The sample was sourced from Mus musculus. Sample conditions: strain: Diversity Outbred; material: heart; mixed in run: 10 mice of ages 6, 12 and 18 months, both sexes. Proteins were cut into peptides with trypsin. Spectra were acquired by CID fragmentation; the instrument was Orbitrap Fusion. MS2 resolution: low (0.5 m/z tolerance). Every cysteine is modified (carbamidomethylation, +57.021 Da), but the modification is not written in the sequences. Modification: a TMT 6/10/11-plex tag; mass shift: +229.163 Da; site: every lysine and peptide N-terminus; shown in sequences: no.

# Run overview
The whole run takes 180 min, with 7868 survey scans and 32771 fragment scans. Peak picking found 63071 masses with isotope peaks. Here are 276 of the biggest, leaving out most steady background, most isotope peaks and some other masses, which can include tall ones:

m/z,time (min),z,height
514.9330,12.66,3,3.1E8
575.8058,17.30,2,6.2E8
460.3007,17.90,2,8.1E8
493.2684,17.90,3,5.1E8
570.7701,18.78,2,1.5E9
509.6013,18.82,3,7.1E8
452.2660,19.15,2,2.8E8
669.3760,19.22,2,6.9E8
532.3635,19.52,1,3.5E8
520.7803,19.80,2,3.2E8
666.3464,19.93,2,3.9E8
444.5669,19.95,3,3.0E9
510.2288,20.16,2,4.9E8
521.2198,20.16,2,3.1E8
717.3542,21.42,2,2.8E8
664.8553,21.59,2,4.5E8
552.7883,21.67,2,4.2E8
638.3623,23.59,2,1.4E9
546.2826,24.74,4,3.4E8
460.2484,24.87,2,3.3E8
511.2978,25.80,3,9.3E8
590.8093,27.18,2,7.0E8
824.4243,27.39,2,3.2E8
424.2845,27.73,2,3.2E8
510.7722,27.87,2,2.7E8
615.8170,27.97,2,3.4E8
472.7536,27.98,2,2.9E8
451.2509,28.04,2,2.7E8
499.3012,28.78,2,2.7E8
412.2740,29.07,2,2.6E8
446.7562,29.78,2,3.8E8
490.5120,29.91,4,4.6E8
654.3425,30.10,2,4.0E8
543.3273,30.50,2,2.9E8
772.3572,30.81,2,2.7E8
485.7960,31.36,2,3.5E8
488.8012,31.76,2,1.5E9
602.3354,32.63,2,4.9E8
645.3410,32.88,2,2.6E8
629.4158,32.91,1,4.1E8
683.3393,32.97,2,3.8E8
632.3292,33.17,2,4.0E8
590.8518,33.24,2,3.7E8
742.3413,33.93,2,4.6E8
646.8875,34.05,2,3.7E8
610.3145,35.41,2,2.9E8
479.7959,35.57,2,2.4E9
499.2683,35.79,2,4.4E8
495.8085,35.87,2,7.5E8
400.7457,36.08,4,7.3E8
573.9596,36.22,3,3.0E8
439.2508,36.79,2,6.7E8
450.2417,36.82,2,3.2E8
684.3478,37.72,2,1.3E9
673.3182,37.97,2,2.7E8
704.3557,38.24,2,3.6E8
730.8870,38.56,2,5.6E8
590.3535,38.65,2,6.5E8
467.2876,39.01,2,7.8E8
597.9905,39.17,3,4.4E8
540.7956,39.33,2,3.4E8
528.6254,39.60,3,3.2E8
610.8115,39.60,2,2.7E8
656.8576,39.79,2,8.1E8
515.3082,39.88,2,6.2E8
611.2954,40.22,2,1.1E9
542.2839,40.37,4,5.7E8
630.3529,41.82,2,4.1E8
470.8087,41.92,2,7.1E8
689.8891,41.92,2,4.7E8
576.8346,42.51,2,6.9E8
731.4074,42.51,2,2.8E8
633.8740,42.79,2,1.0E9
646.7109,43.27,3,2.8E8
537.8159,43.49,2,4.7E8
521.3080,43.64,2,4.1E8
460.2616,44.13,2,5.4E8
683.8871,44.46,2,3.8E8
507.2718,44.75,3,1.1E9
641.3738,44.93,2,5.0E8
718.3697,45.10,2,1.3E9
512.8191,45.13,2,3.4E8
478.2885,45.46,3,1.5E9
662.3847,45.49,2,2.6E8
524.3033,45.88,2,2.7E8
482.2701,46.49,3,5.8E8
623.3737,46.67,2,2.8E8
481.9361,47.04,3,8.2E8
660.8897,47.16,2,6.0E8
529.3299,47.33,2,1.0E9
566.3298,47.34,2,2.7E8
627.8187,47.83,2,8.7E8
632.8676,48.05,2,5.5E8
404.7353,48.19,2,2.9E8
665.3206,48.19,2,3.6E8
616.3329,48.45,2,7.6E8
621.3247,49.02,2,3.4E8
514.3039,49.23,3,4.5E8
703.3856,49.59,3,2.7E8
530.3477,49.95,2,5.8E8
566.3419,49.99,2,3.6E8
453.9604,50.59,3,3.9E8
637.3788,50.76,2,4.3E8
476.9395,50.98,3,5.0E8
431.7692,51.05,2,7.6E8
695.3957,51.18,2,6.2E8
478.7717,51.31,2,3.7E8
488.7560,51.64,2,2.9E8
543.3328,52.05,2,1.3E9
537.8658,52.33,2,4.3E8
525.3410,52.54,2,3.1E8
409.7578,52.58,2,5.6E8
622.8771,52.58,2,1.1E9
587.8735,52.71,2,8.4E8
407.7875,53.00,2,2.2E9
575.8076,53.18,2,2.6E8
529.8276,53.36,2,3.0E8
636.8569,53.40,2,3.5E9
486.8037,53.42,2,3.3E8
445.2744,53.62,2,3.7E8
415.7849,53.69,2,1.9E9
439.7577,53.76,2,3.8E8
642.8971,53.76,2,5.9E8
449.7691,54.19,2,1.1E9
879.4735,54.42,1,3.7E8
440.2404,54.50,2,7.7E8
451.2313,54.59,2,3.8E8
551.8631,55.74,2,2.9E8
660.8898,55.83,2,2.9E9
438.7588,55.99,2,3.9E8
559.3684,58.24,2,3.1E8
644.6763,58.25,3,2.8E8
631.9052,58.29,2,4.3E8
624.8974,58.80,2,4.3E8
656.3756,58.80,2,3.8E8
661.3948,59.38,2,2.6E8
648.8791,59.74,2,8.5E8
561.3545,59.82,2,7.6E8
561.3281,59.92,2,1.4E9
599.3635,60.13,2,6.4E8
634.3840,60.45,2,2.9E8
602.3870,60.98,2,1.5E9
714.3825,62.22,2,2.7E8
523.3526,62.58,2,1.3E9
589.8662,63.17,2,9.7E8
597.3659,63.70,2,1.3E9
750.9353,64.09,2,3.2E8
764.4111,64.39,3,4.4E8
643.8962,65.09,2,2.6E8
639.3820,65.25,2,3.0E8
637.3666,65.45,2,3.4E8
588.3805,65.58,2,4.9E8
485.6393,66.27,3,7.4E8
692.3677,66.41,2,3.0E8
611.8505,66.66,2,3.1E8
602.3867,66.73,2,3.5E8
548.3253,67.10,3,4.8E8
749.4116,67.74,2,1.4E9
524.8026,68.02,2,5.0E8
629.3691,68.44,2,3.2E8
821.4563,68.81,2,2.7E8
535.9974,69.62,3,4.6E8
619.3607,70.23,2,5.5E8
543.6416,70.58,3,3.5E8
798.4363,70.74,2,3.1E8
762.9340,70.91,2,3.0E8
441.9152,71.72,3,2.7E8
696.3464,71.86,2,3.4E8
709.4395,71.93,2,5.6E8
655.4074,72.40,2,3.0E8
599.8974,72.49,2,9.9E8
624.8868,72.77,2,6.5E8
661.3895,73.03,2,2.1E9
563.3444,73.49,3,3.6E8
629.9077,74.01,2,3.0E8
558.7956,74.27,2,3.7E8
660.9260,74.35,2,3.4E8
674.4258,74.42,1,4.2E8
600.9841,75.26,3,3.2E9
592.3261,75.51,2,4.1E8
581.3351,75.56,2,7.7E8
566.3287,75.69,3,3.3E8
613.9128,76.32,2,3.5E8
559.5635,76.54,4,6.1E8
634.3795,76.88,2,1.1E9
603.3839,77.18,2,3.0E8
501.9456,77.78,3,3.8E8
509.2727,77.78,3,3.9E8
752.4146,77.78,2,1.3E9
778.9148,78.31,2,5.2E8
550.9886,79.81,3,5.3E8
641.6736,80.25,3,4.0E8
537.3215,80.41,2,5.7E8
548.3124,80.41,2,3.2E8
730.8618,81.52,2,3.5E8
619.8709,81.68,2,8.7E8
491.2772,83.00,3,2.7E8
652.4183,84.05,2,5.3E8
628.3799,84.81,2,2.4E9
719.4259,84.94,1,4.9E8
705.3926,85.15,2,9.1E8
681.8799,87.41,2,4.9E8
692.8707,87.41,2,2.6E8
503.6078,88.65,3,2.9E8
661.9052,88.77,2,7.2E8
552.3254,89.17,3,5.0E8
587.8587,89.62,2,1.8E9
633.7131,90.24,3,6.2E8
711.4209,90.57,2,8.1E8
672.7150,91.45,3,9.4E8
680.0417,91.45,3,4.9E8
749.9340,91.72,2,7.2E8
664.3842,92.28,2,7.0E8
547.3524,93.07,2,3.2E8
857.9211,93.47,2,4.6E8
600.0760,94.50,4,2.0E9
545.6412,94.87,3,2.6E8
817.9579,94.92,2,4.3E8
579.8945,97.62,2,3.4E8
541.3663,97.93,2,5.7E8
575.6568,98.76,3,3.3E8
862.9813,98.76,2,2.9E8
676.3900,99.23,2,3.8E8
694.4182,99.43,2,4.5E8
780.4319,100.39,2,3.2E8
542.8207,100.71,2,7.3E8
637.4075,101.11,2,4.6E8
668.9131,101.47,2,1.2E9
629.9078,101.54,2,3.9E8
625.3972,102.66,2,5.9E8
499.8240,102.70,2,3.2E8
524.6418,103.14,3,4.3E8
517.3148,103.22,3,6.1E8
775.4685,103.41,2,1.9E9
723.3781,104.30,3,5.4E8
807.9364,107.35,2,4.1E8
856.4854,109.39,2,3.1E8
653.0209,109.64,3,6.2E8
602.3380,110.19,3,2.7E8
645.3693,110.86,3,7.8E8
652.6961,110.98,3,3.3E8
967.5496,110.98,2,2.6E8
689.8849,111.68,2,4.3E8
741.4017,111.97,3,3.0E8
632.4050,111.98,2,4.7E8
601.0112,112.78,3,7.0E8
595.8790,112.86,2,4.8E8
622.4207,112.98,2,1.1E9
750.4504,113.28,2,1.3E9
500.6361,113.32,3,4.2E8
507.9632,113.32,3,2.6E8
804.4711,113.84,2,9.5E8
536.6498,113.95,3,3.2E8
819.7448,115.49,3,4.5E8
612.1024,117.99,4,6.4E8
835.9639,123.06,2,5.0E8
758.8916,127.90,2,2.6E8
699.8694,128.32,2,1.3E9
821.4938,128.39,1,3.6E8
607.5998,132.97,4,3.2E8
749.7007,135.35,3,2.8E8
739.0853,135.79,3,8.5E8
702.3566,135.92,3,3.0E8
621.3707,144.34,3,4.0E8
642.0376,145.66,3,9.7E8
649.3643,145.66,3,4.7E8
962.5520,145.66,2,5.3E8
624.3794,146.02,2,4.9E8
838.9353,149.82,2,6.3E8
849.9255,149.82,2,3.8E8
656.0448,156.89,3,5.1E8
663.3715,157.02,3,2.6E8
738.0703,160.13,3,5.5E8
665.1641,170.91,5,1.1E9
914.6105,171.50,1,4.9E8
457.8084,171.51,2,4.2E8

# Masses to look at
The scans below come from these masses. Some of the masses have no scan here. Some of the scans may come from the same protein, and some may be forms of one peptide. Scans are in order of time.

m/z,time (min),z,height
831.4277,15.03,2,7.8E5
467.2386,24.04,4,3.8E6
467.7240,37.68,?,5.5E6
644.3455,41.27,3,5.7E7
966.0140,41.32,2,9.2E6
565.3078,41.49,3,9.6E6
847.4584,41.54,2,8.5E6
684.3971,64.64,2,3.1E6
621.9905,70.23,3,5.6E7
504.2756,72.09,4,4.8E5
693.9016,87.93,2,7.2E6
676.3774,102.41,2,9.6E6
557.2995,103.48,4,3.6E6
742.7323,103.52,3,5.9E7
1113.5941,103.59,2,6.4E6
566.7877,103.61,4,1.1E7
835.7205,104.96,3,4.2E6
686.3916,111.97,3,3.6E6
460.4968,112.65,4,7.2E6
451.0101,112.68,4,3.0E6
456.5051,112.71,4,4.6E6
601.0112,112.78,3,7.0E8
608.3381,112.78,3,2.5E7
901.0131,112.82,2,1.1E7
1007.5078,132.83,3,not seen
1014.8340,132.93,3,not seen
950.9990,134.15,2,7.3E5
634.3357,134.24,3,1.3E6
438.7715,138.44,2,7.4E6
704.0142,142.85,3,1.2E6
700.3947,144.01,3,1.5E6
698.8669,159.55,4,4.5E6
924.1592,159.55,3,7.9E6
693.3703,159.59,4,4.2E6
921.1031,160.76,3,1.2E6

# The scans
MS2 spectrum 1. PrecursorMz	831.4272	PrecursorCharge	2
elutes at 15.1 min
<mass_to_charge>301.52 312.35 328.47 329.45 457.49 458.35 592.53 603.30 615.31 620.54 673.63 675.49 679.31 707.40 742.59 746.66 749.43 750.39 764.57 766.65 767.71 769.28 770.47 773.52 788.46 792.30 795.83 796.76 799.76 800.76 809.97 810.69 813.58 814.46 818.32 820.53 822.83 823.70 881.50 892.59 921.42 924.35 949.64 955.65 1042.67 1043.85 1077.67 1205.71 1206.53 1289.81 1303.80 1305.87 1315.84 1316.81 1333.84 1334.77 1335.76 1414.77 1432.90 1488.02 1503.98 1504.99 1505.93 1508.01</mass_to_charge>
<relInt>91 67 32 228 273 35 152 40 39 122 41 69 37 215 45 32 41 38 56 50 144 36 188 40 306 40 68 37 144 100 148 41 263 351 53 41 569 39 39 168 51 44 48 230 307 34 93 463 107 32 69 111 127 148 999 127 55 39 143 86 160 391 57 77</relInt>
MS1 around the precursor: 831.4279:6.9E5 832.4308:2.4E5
Matches:
#1 VQYSGQGQQQPGR [almost certain, 99%]
Marked peaks: 301.52 is a1, 312.35 is y3-17, 329.45 is b1 or y3, 457.49 is b2 or y4, 592.53 is a3, 620.54 is b3, 707.40 is b4, 746.66 is b5-18, 764.57 is b5, 770.47 is y7, 822.83 is parent-18^2, 881.50 is y8-17, 892.59 is b6, 949.64 is b7, 955.65 is y9, 1042.67 is y10, 1043.85 is y10 iso1, 1077.67 is b8, 1205.71 is y11, 1206.53 is y11 iso1, 1305.87 is a10, 1315.84 is b10-18, 1316.81 is b10-17 or y12-17, 1333.84 is y12 or b10, 1488.02 is b12

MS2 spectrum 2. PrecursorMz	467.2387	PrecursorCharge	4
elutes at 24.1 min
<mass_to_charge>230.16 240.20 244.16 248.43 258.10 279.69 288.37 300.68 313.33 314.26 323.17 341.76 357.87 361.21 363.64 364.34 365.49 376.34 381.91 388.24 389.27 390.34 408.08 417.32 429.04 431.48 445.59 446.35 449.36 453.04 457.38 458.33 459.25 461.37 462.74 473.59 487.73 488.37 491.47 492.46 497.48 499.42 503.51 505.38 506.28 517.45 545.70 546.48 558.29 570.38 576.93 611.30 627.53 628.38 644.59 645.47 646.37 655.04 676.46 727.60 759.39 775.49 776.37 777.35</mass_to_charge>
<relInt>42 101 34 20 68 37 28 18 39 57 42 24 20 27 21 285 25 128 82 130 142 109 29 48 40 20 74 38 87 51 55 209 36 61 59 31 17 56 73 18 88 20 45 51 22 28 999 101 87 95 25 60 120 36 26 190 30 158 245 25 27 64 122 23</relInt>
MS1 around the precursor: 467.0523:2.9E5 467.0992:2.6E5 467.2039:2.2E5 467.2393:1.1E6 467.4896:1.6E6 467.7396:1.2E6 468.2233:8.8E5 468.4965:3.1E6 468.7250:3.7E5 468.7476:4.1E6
Matches:
#1 CPASMPHEVHDK [almost certain, 99%]
Marked peaks: 364.34 is y4^2 or y7^3, 376.34 is y1, 491.47 is y2, 492.46 is y2 iso1, 497.48 is y6^2, 545.70 is y7^2, 558.29 is b3, 570.38 is b8^2, 627.53 is b4-18, 645.47 is b4, 646.37 is b4 iso1, 655.04 is y9^2, 727.60 is y4, 776.37 is b5, 777.35 is b5 iso1

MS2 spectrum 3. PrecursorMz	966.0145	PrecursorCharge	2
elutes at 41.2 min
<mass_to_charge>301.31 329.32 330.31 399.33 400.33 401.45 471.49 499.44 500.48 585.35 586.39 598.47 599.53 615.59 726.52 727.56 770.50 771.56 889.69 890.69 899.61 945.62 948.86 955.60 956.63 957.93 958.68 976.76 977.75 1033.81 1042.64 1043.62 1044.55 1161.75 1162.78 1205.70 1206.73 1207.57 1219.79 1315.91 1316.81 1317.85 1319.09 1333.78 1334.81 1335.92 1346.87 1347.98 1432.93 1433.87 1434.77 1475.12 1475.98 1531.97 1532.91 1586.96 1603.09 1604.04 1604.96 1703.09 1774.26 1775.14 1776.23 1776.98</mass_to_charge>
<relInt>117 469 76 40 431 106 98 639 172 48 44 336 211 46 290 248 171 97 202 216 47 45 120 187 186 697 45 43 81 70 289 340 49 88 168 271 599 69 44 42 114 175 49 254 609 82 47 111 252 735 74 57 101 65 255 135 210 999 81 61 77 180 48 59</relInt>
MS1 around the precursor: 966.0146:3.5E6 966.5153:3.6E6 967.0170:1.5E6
Relative to scan 1, the neutral mass is about 269.17 Da heavier. The peaks in common include scan 1's y7, y9, y10 and y11. Moved by the same mass: that scan's b3 to 889.69 (b6 here), b4 to 976.76 (b7 here), b5 to 1033.81 (b8 here), b6 to 1161.75 (b9 here), b8 to 1346.87 (b11 here).
Matches:
#1 VAVVQYSGQGQQQPGR [almost certain, 99%]
Marked peaks: 301.31 is a1, 329.32 is y3 or b1, 400.33 is b2, 401.45 is b2 iso1, 471.49 is a3, 499.44 is b3, 500.48 is b3 iso1, 585.35 is y5, 598.47 is b4, 726.52 is b5, 770.50 is y7, 771.56 is y7 iso1, 889.69 is b6, 955.60 is y9, 976.76 is b7, 1033.81 is b8, 1042.64 is y10, 1161.75 is b9, 1205.70 is y11, 1316.81 is y12-17, 1333.78 is y12, 1346.87 is b11, 1432.93 is y13, 1531.97 is y14, 1603.09 is b13 or y15

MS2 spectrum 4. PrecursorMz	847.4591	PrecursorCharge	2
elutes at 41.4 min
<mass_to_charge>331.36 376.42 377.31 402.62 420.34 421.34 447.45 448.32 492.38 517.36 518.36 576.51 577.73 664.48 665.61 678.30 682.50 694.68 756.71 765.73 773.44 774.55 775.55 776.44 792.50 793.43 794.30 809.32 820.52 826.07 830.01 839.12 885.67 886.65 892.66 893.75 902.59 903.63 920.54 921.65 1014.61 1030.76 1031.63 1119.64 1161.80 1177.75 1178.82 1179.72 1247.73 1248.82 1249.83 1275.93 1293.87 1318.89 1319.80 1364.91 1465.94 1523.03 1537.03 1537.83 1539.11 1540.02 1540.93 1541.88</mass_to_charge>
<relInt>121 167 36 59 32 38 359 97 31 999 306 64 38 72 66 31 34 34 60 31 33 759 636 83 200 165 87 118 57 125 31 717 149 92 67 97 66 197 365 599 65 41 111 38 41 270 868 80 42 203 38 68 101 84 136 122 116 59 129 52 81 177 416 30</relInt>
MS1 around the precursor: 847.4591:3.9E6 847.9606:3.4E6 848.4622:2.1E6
Matches:
#1 TADFQQPTEAK [almost certain, 99%]
Marked peaks: 331.36 is b1, 376.42 is y1, 377.31 is y1 iso1, 447.45 is y2, 448.32 is y2 iso1, 517.36 is b3, 518.36 is b3 iso1, 576.51 is y3, 664.48 is b4, 682.50 is y10^2, 774.55 is y5, 792.50 is b5, 885.67 is y6-17, 886.65 is y6-17 iso1, 892.66 is a6, 920.54 is b6, 1030.76 is y7, 1177.75 is y8, 1247.73 is b9, 1318.89 is b10

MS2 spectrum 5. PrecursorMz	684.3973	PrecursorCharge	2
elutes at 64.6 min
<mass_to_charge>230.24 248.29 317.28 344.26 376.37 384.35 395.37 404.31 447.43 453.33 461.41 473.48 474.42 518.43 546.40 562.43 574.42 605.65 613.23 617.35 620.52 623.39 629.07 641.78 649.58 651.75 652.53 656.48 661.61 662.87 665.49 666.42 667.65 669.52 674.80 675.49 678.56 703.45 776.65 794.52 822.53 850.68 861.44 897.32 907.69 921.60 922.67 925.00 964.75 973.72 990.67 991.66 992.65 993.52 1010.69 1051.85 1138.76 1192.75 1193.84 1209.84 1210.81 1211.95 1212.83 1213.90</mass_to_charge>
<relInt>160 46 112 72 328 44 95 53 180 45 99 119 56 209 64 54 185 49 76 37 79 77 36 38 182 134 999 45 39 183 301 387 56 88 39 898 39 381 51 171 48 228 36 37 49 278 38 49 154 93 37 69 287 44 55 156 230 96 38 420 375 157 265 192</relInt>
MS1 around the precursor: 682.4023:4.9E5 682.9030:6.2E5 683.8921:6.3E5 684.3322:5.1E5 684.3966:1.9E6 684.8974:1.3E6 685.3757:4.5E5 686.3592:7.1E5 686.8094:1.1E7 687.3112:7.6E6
Matches:
#1 SSGLEFAAK [almost certain, 99%]
Marked peaks: 317.28 is b1, 376.37 is y1 or a2, 404.31 is b2, 447.43 is y2, 461.41 is b3, 518.43 is y3, 546.40 is a4, 574.42 is b4, 665.49 is y4, 675.49 is parent-18^2, 703.45 is b5, 776.65 is y5-18, 794.52 is y5, 822.53 is a6, 850.68 is b6, 907.69 is y6, 921.60 is b7, 922.67 is b7 iso1, 964.75 is y7, 992.65 is b8, 993.52 is b8 iso1, 1051.85 is y8

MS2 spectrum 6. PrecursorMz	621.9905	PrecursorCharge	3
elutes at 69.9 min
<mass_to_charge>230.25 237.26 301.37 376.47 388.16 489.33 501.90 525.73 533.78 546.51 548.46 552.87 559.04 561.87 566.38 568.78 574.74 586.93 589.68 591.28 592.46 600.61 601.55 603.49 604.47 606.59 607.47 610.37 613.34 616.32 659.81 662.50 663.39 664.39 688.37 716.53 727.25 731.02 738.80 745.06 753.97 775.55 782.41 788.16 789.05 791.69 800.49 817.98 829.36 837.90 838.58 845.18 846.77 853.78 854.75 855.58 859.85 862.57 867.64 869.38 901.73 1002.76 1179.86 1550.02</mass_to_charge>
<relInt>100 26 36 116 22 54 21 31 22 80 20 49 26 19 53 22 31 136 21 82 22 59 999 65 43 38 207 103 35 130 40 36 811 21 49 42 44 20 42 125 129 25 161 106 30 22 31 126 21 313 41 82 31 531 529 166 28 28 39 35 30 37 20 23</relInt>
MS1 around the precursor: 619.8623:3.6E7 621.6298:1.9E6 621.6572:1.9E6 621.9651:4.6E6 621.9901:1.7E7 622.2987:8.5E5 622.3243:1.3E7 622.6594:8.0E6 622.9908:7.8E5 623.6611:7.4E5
Matches: no reliable match

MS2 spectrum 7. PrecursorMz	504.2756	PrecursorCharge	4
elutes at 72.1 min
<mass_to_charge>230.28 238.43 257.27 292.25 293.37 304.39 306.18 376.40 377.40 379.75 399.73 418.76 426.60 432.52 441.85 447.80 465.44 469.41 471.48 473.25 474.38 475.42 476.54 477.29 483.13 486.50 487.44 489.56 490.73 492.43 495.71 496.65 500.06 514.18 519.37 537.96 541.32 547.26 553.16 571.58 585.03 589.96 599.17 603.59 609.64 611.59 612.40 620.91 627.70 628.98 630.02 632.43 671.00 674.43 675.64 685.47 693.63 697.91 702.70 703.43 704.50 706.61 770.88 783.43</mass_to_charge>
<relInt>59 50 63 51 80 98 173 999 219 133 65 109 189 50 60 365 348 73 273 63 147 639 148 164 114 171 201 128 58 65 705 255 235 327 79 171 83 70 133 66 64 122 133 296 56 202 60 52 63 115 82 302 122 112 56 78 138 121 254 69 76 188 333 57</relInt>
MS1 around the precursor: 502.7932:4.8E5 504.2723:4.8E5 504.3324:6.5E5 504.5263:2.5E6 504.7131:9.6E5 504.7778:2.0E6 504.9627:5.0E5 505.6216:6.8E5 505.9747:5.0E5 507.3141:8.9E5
Matches:
#1 FPHFDVSHGSAQVK [almost certain, 99%]
Marked peaks: 376.40 is y1, 447.80 is b10^3, 474.38 is b2, 475.42 is y2, 476.54 is y2 iso1, 500.06 is parent-18^4, 514.18 is b12^3, 571.58 is y9^2, 589.96 is b8-18^2, 599.17 is b8^2, 603.59 is y3, 611.59 is b3, 612.40 is b3 iso1, 628.98 is y10^2, 671.00 is b10^2, 674.43 is y4, 702.70 is y11^2, 706.61 is b11^2

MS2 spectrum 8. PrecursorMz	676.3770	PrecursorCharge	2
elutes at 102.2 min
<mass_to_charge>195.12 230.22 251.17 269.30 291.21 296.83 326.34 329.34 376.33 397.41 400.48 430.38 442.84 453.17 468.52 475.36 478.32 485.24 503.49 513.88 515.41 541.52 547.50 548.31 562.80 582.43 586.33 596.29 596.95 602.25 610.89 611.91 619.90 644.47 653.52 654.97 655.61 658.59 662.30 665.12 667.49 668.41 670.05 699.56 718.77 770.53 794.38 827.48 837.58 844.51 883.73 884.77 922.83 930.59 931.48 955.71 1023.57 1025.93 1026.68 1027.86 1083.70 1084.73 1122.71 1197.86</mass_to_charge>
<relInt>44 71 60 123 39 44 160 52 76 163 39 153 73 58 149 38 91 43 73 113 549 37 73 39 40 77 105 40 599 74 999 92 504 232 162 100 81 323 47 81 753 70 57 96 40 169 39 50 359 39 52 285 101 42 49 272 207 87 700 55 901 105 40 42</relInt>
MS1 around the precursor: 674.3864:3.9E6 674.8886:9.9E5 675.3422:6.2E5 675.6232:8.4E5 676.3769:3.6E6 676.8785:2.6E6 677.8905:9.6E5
Matches:
#1 VADALANAAGHL [almost certain, 99%]
Marked peaks: 269.30 is y2, 326.34 is y3, 329.34 is b1, 397.41 is y4, 400.48 is b2, 468.52 is y5, 515.41 is b3, 582.43 is y6, 586.33 is b4, 610.89 is b11^2, 653.52 is y7, 667.49 is parent-18^2, 699.56 is b5, 770.53 is b6, 837.58 is y9, 884.77 is b7, 955.71 is b8, 1023.57 is y11, 1026.68 is b9, 1027.86 is b9 iso1, 1083.70 is b10, 1084.73 is b10 iso1

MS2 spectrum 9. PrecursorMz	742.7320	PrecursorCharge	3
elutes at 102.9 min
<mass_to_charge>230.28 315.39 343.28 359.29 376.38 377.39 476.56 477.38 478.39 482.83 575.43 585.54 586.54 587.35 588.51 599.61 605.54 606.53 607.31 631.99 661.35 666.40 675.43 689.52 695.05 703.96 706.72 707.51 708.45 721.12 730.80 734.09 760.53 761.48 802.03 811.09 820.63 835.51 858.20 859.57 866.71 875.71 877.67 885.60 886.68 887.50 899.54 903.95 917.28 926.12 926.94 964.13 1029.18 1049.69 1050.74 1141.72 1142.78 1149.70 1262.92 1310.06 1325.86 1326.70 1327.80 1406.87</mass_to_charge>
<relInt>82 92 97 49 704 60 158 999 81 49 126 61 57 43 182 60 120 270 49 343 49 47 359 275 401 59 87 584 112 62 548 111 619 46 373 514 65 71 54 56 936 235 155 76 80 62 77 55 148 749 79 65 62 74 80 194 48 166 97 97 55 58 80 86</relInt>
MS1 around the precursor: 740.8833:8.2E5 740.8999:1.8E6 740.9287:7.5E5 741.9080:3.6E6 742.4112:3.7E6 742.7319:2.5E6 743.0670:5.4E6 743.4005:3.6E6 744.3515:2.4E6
Matches:
#1 EVFTEQADLSGITETK [almost certain, 99%]
Marked peaks: 359.29 is b1, 376.38 is y1, 377.39 is y1 iso1, 477.38 is y2, 478.39 is y2 iso1, 575.43 is b8^2, 605.54 is b3, 606.53 is y3, 631.99 is b9^2, 666.40 is b10-18^2, 675.43 is b10^2, 689.52 is y4-18, 695.05 is b11-18^2, 703.96 is b11^2, 707.51 is y4, 708.45 is y4 iso1, 760.53 is b12^2, 802.03 is b13-18^2, 811.09 is b13^2, 820.63 is y5, 835.51 is b5, 859.57 is y6-18, 866.71 is b14-18^2, 875.71 is b14^2, 877.67 is y6, 917.28 is b15-18^2, 926.12 is b15^2, 1149.70 is b8, 1406.87 is b11

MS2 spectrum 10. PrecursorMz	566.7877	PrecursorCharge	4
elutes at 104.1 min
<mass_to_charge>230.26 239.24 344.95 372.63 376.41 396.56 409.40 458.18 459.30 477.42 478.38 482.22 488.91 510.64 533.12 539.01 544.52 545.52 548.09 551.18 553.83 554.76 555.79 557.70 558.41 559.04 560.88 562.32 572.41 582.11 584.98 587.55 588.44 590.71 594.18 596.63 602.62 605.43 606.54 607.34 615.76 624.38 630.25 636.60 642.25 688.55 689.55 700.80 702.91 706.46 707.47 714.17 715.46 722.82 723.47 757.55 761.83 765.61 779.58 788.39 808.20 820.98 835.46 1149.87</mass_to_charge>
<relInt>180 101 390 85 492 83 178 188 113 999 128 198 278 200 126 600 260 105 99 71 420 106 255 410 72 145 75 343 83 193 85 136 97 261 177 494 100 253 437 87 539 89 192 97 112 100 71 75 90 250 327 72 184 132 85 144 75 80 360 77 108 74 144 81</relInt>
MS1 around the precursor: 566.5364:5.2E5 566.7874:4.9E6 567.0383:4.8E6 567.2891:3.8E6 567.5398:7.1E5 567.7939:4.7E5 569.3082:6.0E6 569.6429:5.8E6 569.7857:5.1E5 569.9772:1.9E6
Compared with scan 9, the neutral mass is about 37.95 Da heavier. Shared peaks include scan 9's b3, b5, y1, y2, y3 and y4. Moved by the same mass, divided by the ion's charge: scan 9's b11^2 to 722.82, b12^2 to 779.58.
Matches:
#1 EVFTEQADLSGITETK + a calcium ion in place of two protons (+37.947 Da) (site open) [highly likely, 90%]
Marked peaks: 239.24 is y2^2, 376.41 is y1, 477.42 is y2, 478.38 is y2 iso1, 562.32 is parent-18^4, 605.43 is b3, 606.54 is y3, 615.76 is y9^2, 688.55 is b4-18, 706.46 is b4, 707.47 is y4, 714.17 is b11-18^2, 715.46 is y11^2, 722.82 is b11^2, 779.58 is b12^2, 820.98 is b13-18^2, 835.46 is b5

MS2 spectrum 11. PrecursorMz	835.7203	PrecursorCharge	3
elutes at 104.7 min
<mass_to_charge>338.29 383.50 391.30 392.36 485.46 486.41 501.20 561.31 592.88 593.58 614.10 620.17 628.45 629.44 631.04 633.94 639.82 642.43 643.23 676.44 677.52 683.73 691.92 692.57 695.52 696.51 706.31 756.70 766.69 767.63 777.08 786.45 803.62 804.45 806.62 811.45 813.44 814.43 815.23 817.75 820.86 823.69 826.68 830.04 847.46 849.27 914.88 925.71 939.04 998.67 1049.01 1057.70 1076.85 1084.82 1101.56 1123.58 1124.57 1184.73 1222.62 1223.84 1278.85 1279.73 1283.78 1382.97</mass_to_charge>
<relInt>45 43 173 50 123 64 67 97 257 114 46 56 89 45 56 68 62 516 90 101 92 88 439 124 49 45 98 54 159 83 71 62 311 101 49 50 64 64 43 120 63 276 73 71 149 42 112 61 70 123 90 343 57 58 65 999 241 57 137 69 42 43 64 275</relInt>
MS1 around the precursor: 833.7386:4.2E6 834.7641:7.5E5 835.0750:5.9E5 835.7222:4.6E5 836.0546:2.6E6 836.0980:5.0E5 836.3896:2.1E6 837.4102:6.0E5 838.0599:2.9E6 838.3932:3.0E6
Matches:
#1 DPSQNINWVVPEGGGGPAYN[Deamidated]GM[Oxidation] [more likely than not, 75%]
Marked peaks: 338.29 is y3, 501.20 is y4, 592.88 is b8^2, 642.43 is b9^2, 691.92 is b10^2, 830.04 is parent-18^3, 998.67 is b7, 1084.82 is b19^2, 1123.58 is y12, 1124.57 is y12 iso1, 1184.73 is b8, 1222.62 is y13, 1283.78 is b9, 1382.97 is b10

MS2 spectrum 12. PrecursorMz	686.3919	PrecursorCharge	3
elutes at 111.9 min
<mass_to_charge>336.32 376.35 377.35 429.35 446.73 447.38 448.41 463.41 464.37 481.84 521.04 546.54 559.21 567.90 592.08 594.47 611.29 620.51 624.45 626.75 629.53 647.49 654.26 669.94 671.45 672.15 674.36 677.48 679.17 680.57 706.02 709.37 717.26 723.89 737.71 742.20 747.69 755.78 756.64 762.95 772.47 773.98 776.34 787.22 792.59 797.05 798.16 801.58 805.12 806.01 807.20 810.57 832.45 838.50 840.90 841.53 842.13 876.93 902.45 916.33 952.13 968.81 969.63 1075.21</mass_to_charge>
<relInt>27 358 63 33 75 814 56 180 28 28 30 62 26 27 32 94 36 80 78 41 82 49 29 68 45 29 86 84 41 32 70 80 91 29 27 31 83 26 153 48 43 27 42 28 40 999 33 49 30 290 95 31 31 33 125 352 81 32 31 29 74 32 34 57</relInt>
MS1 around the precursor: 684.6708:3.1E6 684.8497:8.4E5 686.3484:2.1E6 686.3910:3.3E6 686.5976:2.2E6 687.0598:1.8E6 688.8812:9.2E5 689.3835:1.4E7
Matches:
#1 TAAFPSSSGVLYTVAK [almost certain, 99%]
Marked peaks: 376.35 is y1, 377.35 is y1 iso1, 447.38 is y2, 448.41 is y2 iso1, 546.54 is y3, 620.51 is b4, 629.53 is y4-18, 647.49 is y4, 717.26 is b5, 747.69 is b13-18^2, 756.64 is b13^2, 792.59 is y5-18, 797.05 is b14-18^2, 806.01 is b14^2, 810.57 is y5, 841.53 is b15^2

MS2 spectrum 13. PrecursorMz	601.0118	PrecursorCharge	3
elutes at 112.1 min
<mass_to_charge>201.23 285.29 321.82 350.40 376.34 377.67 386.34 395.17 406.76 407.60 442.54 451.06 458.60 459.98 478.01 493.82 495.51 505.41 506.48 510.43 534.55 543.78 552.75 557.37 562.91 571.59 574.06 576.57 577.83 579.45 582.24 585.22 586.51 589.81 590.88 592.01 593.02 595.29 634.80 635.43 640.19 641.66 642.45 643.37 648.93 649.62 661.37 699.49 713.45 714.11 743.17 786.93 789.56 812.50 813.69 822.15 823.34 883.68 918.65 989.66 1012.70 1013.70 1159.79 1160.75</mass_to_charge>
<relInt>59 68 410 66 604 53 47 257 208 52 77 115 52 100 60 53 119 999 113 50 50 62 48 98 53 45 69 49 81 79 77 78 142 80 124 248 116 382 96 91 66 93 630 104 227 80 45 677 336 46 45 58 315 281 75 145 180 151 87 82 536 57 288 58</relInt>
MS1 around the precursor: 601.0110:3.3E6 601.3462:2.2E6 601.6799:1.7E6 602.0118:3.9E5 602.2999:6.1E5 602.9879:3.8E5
Matches:
#1 DLQILAEFHEK [almost certain, 99%]
Marked peaks: 321.82 is y3^2, 376.34 is y1, 406.76 is b5^2, 442.54 is b6^2, 451.06 is y5-18^2, 459.98 is y5^2, 495.51 is y6^2, 505.41 is y2, 506.48 is y2 iso1, 571.59 is b8-18^2, 586.51 is b3, 595.29 is parent-18^3, 642.45 is y3, 643.37 is y3 iso1, 648.93 is b9^2, 699.49 is b4, 713.45 is b10^2, 789.56 is y4, 812.50 is b5, 813.69 is b5 iso1, 883.68 is b6, 918.65 is y5, 989.66 is y6, 1012.70 is b7, 1013.70 is b7 iso1, 1159.79 is b8, 1160.75 is b8 iso1

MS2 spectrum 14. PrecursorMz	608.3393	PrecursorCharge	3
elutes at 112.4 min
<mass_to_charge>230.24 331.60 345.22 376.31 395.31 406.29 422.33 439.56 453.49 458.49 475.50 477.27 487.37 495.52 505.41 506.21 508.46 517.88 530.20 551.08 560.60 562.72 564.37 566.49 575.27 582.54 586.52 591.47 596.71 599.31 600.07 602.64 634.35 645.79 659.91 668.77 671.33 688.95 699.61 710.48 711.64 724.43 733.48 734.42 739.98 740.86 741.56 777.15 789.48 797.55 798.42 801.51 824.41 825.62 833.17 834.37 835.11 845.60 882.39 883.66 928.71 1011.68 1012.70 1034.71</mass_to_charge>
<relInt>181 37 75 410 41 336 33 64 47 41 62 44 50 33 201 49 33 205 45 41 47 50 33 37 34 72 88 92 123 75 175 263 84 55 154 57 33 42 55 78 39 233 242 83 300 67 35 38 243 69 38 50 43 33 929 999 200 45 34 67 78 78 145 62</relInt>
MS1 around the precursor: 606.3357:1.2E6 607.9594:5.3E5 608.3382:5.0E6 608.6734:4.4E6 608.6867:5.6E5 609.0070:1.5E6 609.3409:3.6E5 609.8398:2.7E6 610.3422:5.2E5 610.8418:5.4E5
Relative to scan 13, the neutral mass is about 21.98 Da heavier. Shared peaks include that scan's b3, b4, b5^2, b6, y1, y2 and y4. Moved by the same mass, divided by the ion's charge: scan 13's b7 to 1034.71, b9^2 to 659.91, b10^2 to 724.43, y6 to 1011.68.
Matches:
#1 DLQILAEFHEK + a sodium ion in place of a proton (+21.982 Da) (site open) [highly likely, 90%]
Marked peaks: 345.22 is b1, 376.31 is y1, 395.31 is y4^2, 406.29 is b5^2, 458.49 is b2, 487.37 is y2-18, 505.41 is y2, 517.88 is b7^2, 586.52 is b3, 591.47 is b8^2, 602.64 is parent-18^3, 659.91 is b9^2, 699.61 is b4, 724.43 is b10^2, 739.98 is y10^2, 789.48 is y4, 883.66 is b6, 1011.68 is y6, 1034.71 is b7

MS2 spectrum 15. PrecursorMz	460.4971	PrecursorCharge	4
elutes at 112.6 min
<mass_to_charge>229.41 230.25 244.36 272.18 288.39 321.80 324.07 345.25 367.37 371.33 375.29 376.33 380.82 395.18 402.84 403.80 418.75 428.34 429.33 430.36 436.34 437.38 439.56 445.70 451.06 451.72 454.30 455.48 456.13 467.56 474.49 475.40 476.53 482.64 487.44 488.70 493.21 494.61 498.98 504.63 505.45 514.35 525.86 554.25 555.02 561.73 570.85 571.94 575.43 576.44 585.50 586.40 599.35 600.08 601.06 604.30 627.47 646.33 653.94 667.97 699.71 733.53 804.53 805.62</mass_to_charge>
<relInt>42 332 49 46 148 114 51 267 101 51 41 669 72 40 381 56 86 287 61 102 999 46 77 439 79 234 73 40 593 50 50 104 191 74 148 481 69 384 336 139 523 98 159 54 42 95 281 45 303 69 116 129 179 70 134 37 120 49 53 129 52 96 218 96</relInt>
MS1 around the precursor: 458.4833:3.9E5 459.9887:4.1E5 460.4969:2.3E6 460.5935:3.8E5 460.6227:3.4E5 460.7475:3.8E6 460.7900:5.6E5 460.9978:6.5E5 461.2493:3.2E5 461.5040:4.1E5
Compared with scan 13, the neutral mass is about 37.95 Da heavier. Recurring here: scan 13's b3, y1, y2 and y3^2. Moved by the same mass, divided by the ion's charge: scan 13's b9^2 to 667.97, y6^2 to 514.35.
Matches:
#1 DLQILAEFHEK + a calcium ion in place of two protons (+37.947 Da) (site open) [highly likely, 90%]
Marked peaks: 321.80 is y3^2, 345.25 is b1, 376.33 is y1, 418.75 is y8^3, 430.36 is a2, 456.13 is parent-18^4, 487.44 is y2-18, 498.98 is y10^3, 505.45 is y2, 514.35 is y6^2, 525.86 is b7^2, 570.85 is y7^2, 586.40 is b3, 599.35 is b8^2, 627.47 is y8^2, 667.97 is b9^2

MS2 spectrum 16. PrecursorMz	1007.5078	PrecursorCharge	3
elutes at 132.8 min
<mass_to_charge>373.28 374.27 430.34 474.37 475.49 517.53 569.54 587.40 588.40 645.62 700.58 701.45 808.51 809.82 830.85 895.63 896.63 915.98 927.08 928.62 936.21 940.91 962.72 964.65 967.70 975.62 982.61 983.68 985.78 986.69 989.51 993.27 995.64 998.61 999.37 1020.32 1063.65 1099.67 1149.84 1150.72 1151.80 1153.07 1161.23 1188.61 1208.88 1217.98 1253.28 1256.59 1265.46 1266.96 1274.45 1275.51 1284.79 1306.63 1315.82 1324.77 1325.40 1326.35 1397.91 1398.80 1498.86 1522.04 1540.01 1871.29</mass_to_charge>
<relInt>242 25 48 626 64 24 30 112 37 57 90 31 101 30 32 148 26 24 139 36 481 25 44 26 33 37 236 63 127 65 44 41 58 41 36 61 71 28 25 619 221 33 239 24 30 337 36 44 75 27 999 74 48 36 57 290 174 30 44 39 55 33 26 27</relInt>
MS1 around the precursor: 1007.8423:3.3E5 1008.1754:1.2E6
Matches:
#1 SSLQYSSPAPGGCGDQTLGDLLLTPTR [almost certain, 99%]
Marked peaks: 373.28 is y3, 374.27 is y3 iso1, 474.37 is y4, 475.49 is y4 iso1, 517.53 is b3, 587.40 is y5, 588.40 is y5 iso1, 645.62 is b4, 700.58 is y6, 701.45 is y6 iso1, 808.51 is b5, 895.63 is b6, 896.63 is b6 iso1, 927.08 is y18-18^2, 928.62 is y8, 936.21 is y18^2, 964.65 is b7-18, 967.70 is y9-18, 982.61 is b7, 983.68 is b7 iso1, 985.78 is y9, 986.69 is y9 iso1, 1020.32 is y20^2, 1063.65 is y21^2, 1150.72 is b9, 1151.80 is b9 iso1, 1161.23 is b21^2, 1188.61 is y23^2, 1208.88 is b22-18^2, 1217.98 is b22^2, 1274.45 is b23^2, 1315.82 is b24-18^2, 1324.77 is b24^2

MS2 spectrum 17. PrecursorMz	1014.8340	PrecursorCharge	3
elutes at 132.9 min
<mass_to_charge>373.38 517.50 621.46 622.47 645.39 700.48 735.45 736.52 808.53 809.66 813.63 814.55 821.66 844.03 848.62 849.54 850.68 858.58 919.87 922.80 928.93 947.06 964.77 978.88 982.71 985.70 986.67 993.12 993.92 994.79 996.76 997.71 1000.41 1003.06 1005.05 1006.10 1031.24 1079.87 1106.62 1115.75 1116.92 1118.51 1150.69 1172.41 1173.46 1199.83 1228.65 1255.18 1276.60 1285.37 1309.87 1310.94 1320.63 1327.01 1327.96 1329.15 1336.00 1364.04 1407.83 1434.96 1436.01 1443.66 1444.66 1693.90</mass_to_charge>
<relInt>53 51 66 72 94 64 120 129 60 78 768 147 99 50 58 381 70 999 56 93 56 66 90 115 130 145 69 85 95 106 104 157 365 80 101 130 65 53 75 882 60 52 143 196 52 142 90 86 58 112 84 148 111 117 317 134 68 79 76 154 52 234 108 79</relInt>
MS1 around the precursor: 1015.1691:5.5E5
Matches: none found

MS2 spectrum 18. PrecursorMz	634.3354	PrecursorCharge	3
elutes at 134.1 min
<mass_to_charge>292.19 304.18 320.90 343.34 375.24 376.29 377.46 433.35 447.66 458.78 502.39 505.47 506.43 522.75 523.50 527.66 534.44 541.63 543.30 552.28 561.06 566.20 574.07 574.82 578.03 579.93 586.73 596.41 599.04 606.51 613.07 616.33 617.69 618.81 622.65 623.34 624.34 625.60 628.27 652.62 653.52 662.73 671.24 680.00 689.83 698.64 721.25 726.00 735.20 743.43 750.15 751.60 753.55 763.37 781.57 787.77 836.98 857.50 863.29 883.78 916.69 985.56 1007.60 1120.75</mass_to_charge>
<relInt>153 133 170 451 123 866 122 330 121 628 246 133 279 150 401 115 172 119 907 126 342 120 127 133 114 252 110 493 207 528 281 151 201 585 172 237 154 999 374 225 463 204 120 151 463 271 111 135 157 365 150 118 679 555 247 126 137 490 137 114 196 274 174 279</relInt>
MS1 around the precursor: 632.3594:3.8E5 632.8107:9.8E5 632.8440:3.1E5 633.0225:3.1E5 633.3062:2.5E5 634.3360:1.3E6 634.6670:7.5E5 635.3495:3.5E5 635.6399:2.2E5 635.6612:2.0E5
Matches:
#1 SLIPLYQNFYEER [almost certain, 99%]
Marked peaks: 304.18 is y2, 433.35 is y3, 458.78 is b6^2, 574.82 is y8^2, 579.93 is b8^2, 596.41 is y4, 653.52 is b9^2, 680.00 is y10^2, 726.00 is b10-18^2, 735.20 is b10^2, 743.43 is y5, 753.55 is b5, 857.50 is y6, 916.69 is b6, 985.56 is y7

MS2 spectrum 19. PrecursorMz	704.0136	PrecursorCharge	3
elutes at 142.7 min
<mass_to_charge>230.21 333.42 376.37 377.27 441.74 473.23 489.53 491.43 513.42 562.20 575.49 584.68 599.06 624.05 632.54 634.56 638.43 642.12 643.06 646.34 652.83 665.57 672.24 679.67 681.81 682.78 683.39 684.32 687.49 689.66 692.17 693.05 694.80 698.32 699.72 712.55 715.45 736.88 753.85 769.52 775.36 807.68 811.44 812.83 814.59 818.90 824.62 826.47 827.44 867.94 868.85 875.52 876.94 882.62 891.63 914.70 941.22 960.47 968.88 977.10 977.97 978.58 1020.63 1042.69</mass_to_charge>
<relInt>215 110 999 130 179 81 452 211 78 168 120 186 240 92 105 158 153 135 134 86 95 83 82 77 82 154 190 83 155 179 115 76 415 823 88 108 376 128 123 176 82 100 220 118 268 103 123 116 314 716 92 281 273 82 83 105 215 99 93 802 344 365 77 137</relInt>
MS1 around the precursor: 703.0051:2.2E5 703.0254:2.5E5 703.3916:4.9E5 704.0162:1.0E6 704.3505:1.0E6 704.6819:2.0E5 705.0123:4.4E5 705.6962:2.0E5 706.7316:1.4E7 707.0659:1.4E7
Matches:
#1 MGAPEAGMAEYLFDK + a sodium ion in place of a proton (+21.982 Da) (site open) [highly likely, 90%]
Marked peaks: 376.37 is y1, 377.27 is y1 iso1, 489.53 is b3, 491.43 is y2, 599.06 is b10^2, 634.56 is y8^2, 638.43 is y3, 715.45 is b5, 736.88 is b12^2, 811.44 is y12^2, 867.94 is b14^2, 875.52 is y14^2, 914.70 is y5

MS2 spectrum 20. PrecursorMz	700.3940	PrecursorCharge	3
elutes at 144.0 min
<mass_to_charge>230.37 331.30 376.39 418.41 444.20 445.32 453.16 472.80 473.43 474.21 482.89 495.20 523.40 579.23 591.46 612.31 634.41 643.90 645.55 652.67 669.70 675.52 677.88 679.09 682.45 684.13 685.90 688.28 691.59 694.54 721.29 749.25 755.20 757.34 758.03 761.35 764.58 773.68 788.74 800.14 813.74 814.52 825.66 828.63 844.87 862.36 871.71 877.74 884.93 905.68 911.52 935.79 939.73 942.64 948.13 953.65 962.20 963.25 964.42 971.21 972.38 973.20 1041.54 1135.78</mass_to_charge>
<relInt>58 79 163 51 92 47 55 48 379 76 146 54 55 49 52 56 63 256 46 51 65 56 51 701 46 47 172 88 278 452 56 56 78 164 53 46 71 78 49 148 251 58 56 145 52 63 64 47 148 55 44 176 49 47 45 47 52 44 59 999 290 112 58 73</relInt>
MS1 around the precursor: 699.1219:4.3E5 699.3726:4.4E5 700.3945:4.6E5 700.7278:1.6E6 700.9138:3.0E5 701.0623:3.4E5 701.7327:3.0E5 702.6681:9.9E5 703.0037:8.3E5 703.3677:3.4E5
Matches:
#1 TLFSSQIEELNLPK with a sodium ion in place of a proton (+21.982 Da) (unlocalised) [highly likely, 90%]
Marked peaks: 331.30 is b1, 376.39 is y1, 473.43 is y2, 482.89 is y6^2, 591.46 is b3, 643.90 is b9^2, 691.59 is b10-18^2, 694.54 is parent-18^3, 755.20 is y11^2, 757.34 is b11^2, 813.74 is y5, 828.63 is y12^2, 884.93 is y13^2, 1135.78 is b8

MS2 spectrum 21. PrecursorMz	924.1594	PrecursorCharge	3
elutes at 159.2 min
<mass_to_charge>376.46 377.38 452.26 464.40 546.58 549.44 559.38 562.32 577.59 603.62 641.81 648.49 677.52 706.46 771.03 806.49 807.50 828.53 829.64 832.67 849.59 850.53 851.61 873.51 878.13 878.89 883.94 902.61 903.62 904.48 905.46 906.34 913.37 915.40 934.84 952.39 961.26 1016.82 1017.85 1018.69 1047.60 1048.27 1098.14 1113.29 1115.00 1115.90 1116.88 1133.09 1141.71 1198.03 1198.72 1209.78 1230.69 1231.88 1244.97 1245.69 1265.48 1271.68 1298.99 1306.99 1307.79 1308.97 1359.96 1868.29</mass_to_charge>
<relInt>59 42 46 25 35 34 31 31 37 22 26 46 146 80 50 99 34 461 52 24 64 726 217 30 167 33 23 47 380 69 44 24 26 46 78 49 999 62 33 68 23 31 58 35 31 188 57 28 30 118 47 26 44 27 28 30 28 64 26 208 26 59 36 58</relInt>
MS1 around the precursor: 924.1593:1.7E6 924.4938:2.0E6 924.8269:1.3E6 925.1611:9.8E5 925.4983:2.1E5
Matches:
#1 FSIASDYRLEEDVLPEMGIK [almost certain, 99%]
Marked peaks: 376.46 is y1, 464.40 is b2, 546.58 is y3, 549.44 is a3, 559.38 is b3-18, 577.59 is b3, 648.49 is b4, 677.52 is y4, 706.46 is b10^2, 771.03 is b11^2, 806.49 is y5, 807.50 is y5 iso1, 828.53 is b12^2, 832.67 is b6-18, 850.53 is b6, 851.61 is b6 iso1, 878.13 is b13^2, 903.62 is y6, 904.48 is y6 iso1, 934.84 is b14^2, 961.26 is y14^2, 1016.82 is y7, 1017.85 is y7 iso1, 1018.69 is y15^2, 1047.60 is b16^2, 1113.29 is b17^2, 1115.90 is y8, 1116.88 is y8 iso1, 1198.03 is y19^2 or b19^2, 1230.69 is y9, 1231.88 is y9 iso1, 1359.96 is y10

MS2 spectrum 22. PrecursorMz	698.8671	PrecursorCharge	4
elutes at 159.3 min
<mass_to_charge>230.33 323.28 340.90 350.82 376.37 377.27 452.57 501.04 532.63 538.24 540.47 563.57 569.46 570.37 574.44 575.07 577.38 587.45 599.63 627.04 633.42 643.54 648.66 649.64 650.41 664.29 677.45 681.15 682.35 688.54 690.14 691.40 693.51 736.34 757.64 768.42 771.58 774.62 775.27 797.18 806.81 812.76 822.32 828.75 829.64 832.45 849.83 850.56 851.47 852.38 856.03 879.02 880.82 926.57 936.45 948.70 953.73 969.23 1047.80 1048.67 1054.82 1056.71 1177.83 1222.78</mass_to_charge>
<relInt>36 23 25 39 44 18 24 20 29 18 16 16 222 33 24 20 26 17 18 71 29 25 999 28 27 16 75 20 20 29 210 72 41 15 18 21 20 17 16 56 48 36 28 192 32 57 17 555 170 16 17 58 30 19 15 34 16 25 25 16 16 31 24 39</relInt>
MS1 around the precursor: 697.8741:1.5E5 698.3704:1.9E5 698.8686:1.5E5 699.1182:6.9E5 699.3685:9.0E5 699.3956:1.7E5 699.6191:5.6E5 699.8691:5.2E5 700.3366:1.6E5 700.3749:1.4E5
Matches: none found

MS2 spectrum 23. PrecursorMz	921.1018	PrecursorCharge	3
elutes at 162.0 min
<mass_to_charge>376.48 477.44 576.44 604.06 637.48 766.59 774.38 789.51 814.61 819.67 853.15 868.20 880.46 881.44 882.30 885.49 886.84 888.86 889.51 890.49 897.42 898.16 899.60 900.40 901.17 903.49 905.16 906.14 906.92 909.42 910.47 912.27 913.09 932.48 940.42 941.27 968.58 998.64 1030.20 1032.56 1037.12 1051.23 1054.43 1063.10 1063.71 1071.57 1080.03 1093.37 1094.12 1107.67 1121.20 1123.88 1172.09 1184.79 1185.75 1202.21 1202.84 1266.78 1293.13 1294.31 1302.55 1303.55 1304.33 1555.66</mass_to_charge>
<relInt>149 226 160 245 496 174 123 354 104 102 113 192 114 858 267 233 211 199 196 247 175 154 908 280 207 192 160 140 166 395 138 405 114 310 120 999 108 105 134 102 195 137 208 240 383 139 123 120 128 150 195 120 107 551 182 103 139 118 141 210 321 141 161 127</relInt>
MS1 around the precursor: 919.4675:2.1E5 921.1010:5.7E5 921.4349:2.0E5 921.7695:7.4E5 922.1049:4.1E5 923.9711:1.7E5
Matches:
#1 EYDEDSPGGNFDFFSNLVTK and a sodium ion in place of a proton (+21.982 Da), position not fixed by the fragments [highly likely, 90%]
Marked peaks: 376.48 is y1, 477.44 is y2, 576.44 is y3, 637.48 is b3, 789.51 is b12^2, 881.44 is b5, 882.30 is b5 iso1, 890.49 is y6, 897.42 is y14^2, 941.27 is y15^2, 968.58 is b6, 998.64 is y16^2, 1037.12 is b16^2, 1063.10 is y17^2, 1184.79 is y8, 1185.75 is y8 iso1, 1202.21 is y19^2

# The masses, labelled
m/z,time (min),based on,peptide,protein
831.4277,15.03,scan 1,VQYSGQGQQQPGR,Col6a1
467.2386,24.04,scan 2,CPASMPHEVHDK,Ccdc141
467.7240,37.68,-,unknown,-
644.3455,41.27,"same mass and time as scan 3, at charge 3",VAVVQYSGQGQQQPGR,Col6a1
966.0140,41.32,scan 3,VAVVQYSGQGQQQPGR,Col6a1
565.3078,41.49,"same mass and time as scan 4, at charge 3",TADFQQPTEAK,Serpina3k
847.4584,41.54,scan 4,TADFQQPTEAK,Serpina3k
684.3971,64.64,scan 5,SSGLEFAAK,Speg
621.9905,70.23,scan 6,unknown,-
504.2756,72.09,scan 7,FPHFDVSHGSAQVK,Hba-a1
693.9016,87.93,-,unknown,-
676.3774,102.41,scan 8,VADALANAAGHL,Hba-a1
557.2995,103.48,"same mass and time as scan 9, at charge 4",EVFTEQADLSGITETK,Serpina3k
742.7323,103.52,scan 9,EVFTEQADLSGITETK,Serpina3k
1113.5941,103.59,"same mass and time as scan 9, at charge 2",EVFTEQADLSGITETK,Serpina3k
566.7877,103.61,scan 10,"EVFTEQADLSGITETK plus a calcium ion in place of two protons (+37.947 Da), site not determined",Serpina3k
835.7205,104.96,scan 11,DPSQNINWVVPEGGGGPAYN[Deamidated]GM[Oxidation] (uncertain),"Etfdh, if the peptide is right"
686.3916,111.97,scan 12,TAAFPSSSGVLYTVAK,Syne1
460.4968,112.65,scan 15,"DLQILAEFHEK and a calcium ion in place of two protons (+37.947 Da), position not fixed by the fragments",Serpina3k (or a close relative)
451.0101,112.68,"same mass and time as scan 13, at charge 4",DLQILAEFHEK,Serpina3k (or a close relative)
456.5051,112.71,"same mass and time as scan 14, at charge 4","DLQILAEFHEK and a sodium ion in place of a proton (+21.982 Da), position not fixed by the fragments",Serpina3k (or a close relative)
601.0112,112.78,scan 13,DLQILAEFHEK,Serpina3k (or a close relative)
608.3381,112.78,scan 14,"DLQILAEFHEK plus a sodium ion in place of a proton (+21.982 Da), site not determined",Serpina3k (or a close relative)
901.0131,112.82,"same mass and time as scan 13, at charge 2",DLQILAEFHEK,Serpina3k (or a close relative)
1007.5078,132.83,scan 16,SSLQYSSPAPGGCGDQTLGDLLLTPTR,Gart
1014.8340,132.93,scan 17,unknown,-
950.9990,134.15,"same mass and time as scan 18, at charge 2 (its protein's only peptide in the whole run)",SLIPLYQNFYEER,Ralgapa1 (rests on one peptide)
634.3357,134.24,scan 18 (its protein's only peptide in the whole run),SLIPLYQNFYEER,Ralgapa1 (rests on one peptide)
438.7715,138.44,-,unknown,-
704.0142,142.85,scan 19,MGAPEAGMAEYLFDK + a sodium ion in place of a proton (+21.982 Da) (site open),Fth1
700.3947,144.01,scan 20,"TLFSSQIEELNLPK plus a sodium ion in place of a proton (+21.982 Da), site not determined",a variant or close relative of Serpina3k
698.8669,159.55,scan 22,unknown,-
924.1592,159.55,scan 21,FSIASDYRLEEDVLPEMGIK,Serpina3k (or a close relative)
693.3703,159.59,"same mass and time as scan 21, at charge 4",FSIASDYRLEEDVLPEMGIK,Serpina3k (or a close relative)
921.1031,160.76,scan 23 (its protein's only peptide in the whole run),EYDEDSPGGNFDFFSNLVTK + a sodium ion in place of a proton (+21.982 Da) (site open),Sdr39u1 (rests on one peptide)

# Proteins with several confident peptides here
- Scans 1 and 3: 2 peptides of Collagen alpha-1(VI) chain (Col6a1, Q04857). These scans cover residues 870-885 of its 1025 residues.
- Scans 4, 9, 10, 13, 14, 15, 20 and 21: 5 peptides of Serine protease inhibitor A3K (Serpina3k, P07759) or of its close relatives.
- Scans 7 and 8: 2 peptides of Alpha globin 1 (Hba-a1, Q91VB8). These scans cover residues 44-57 and 63-74 of its 142 residues.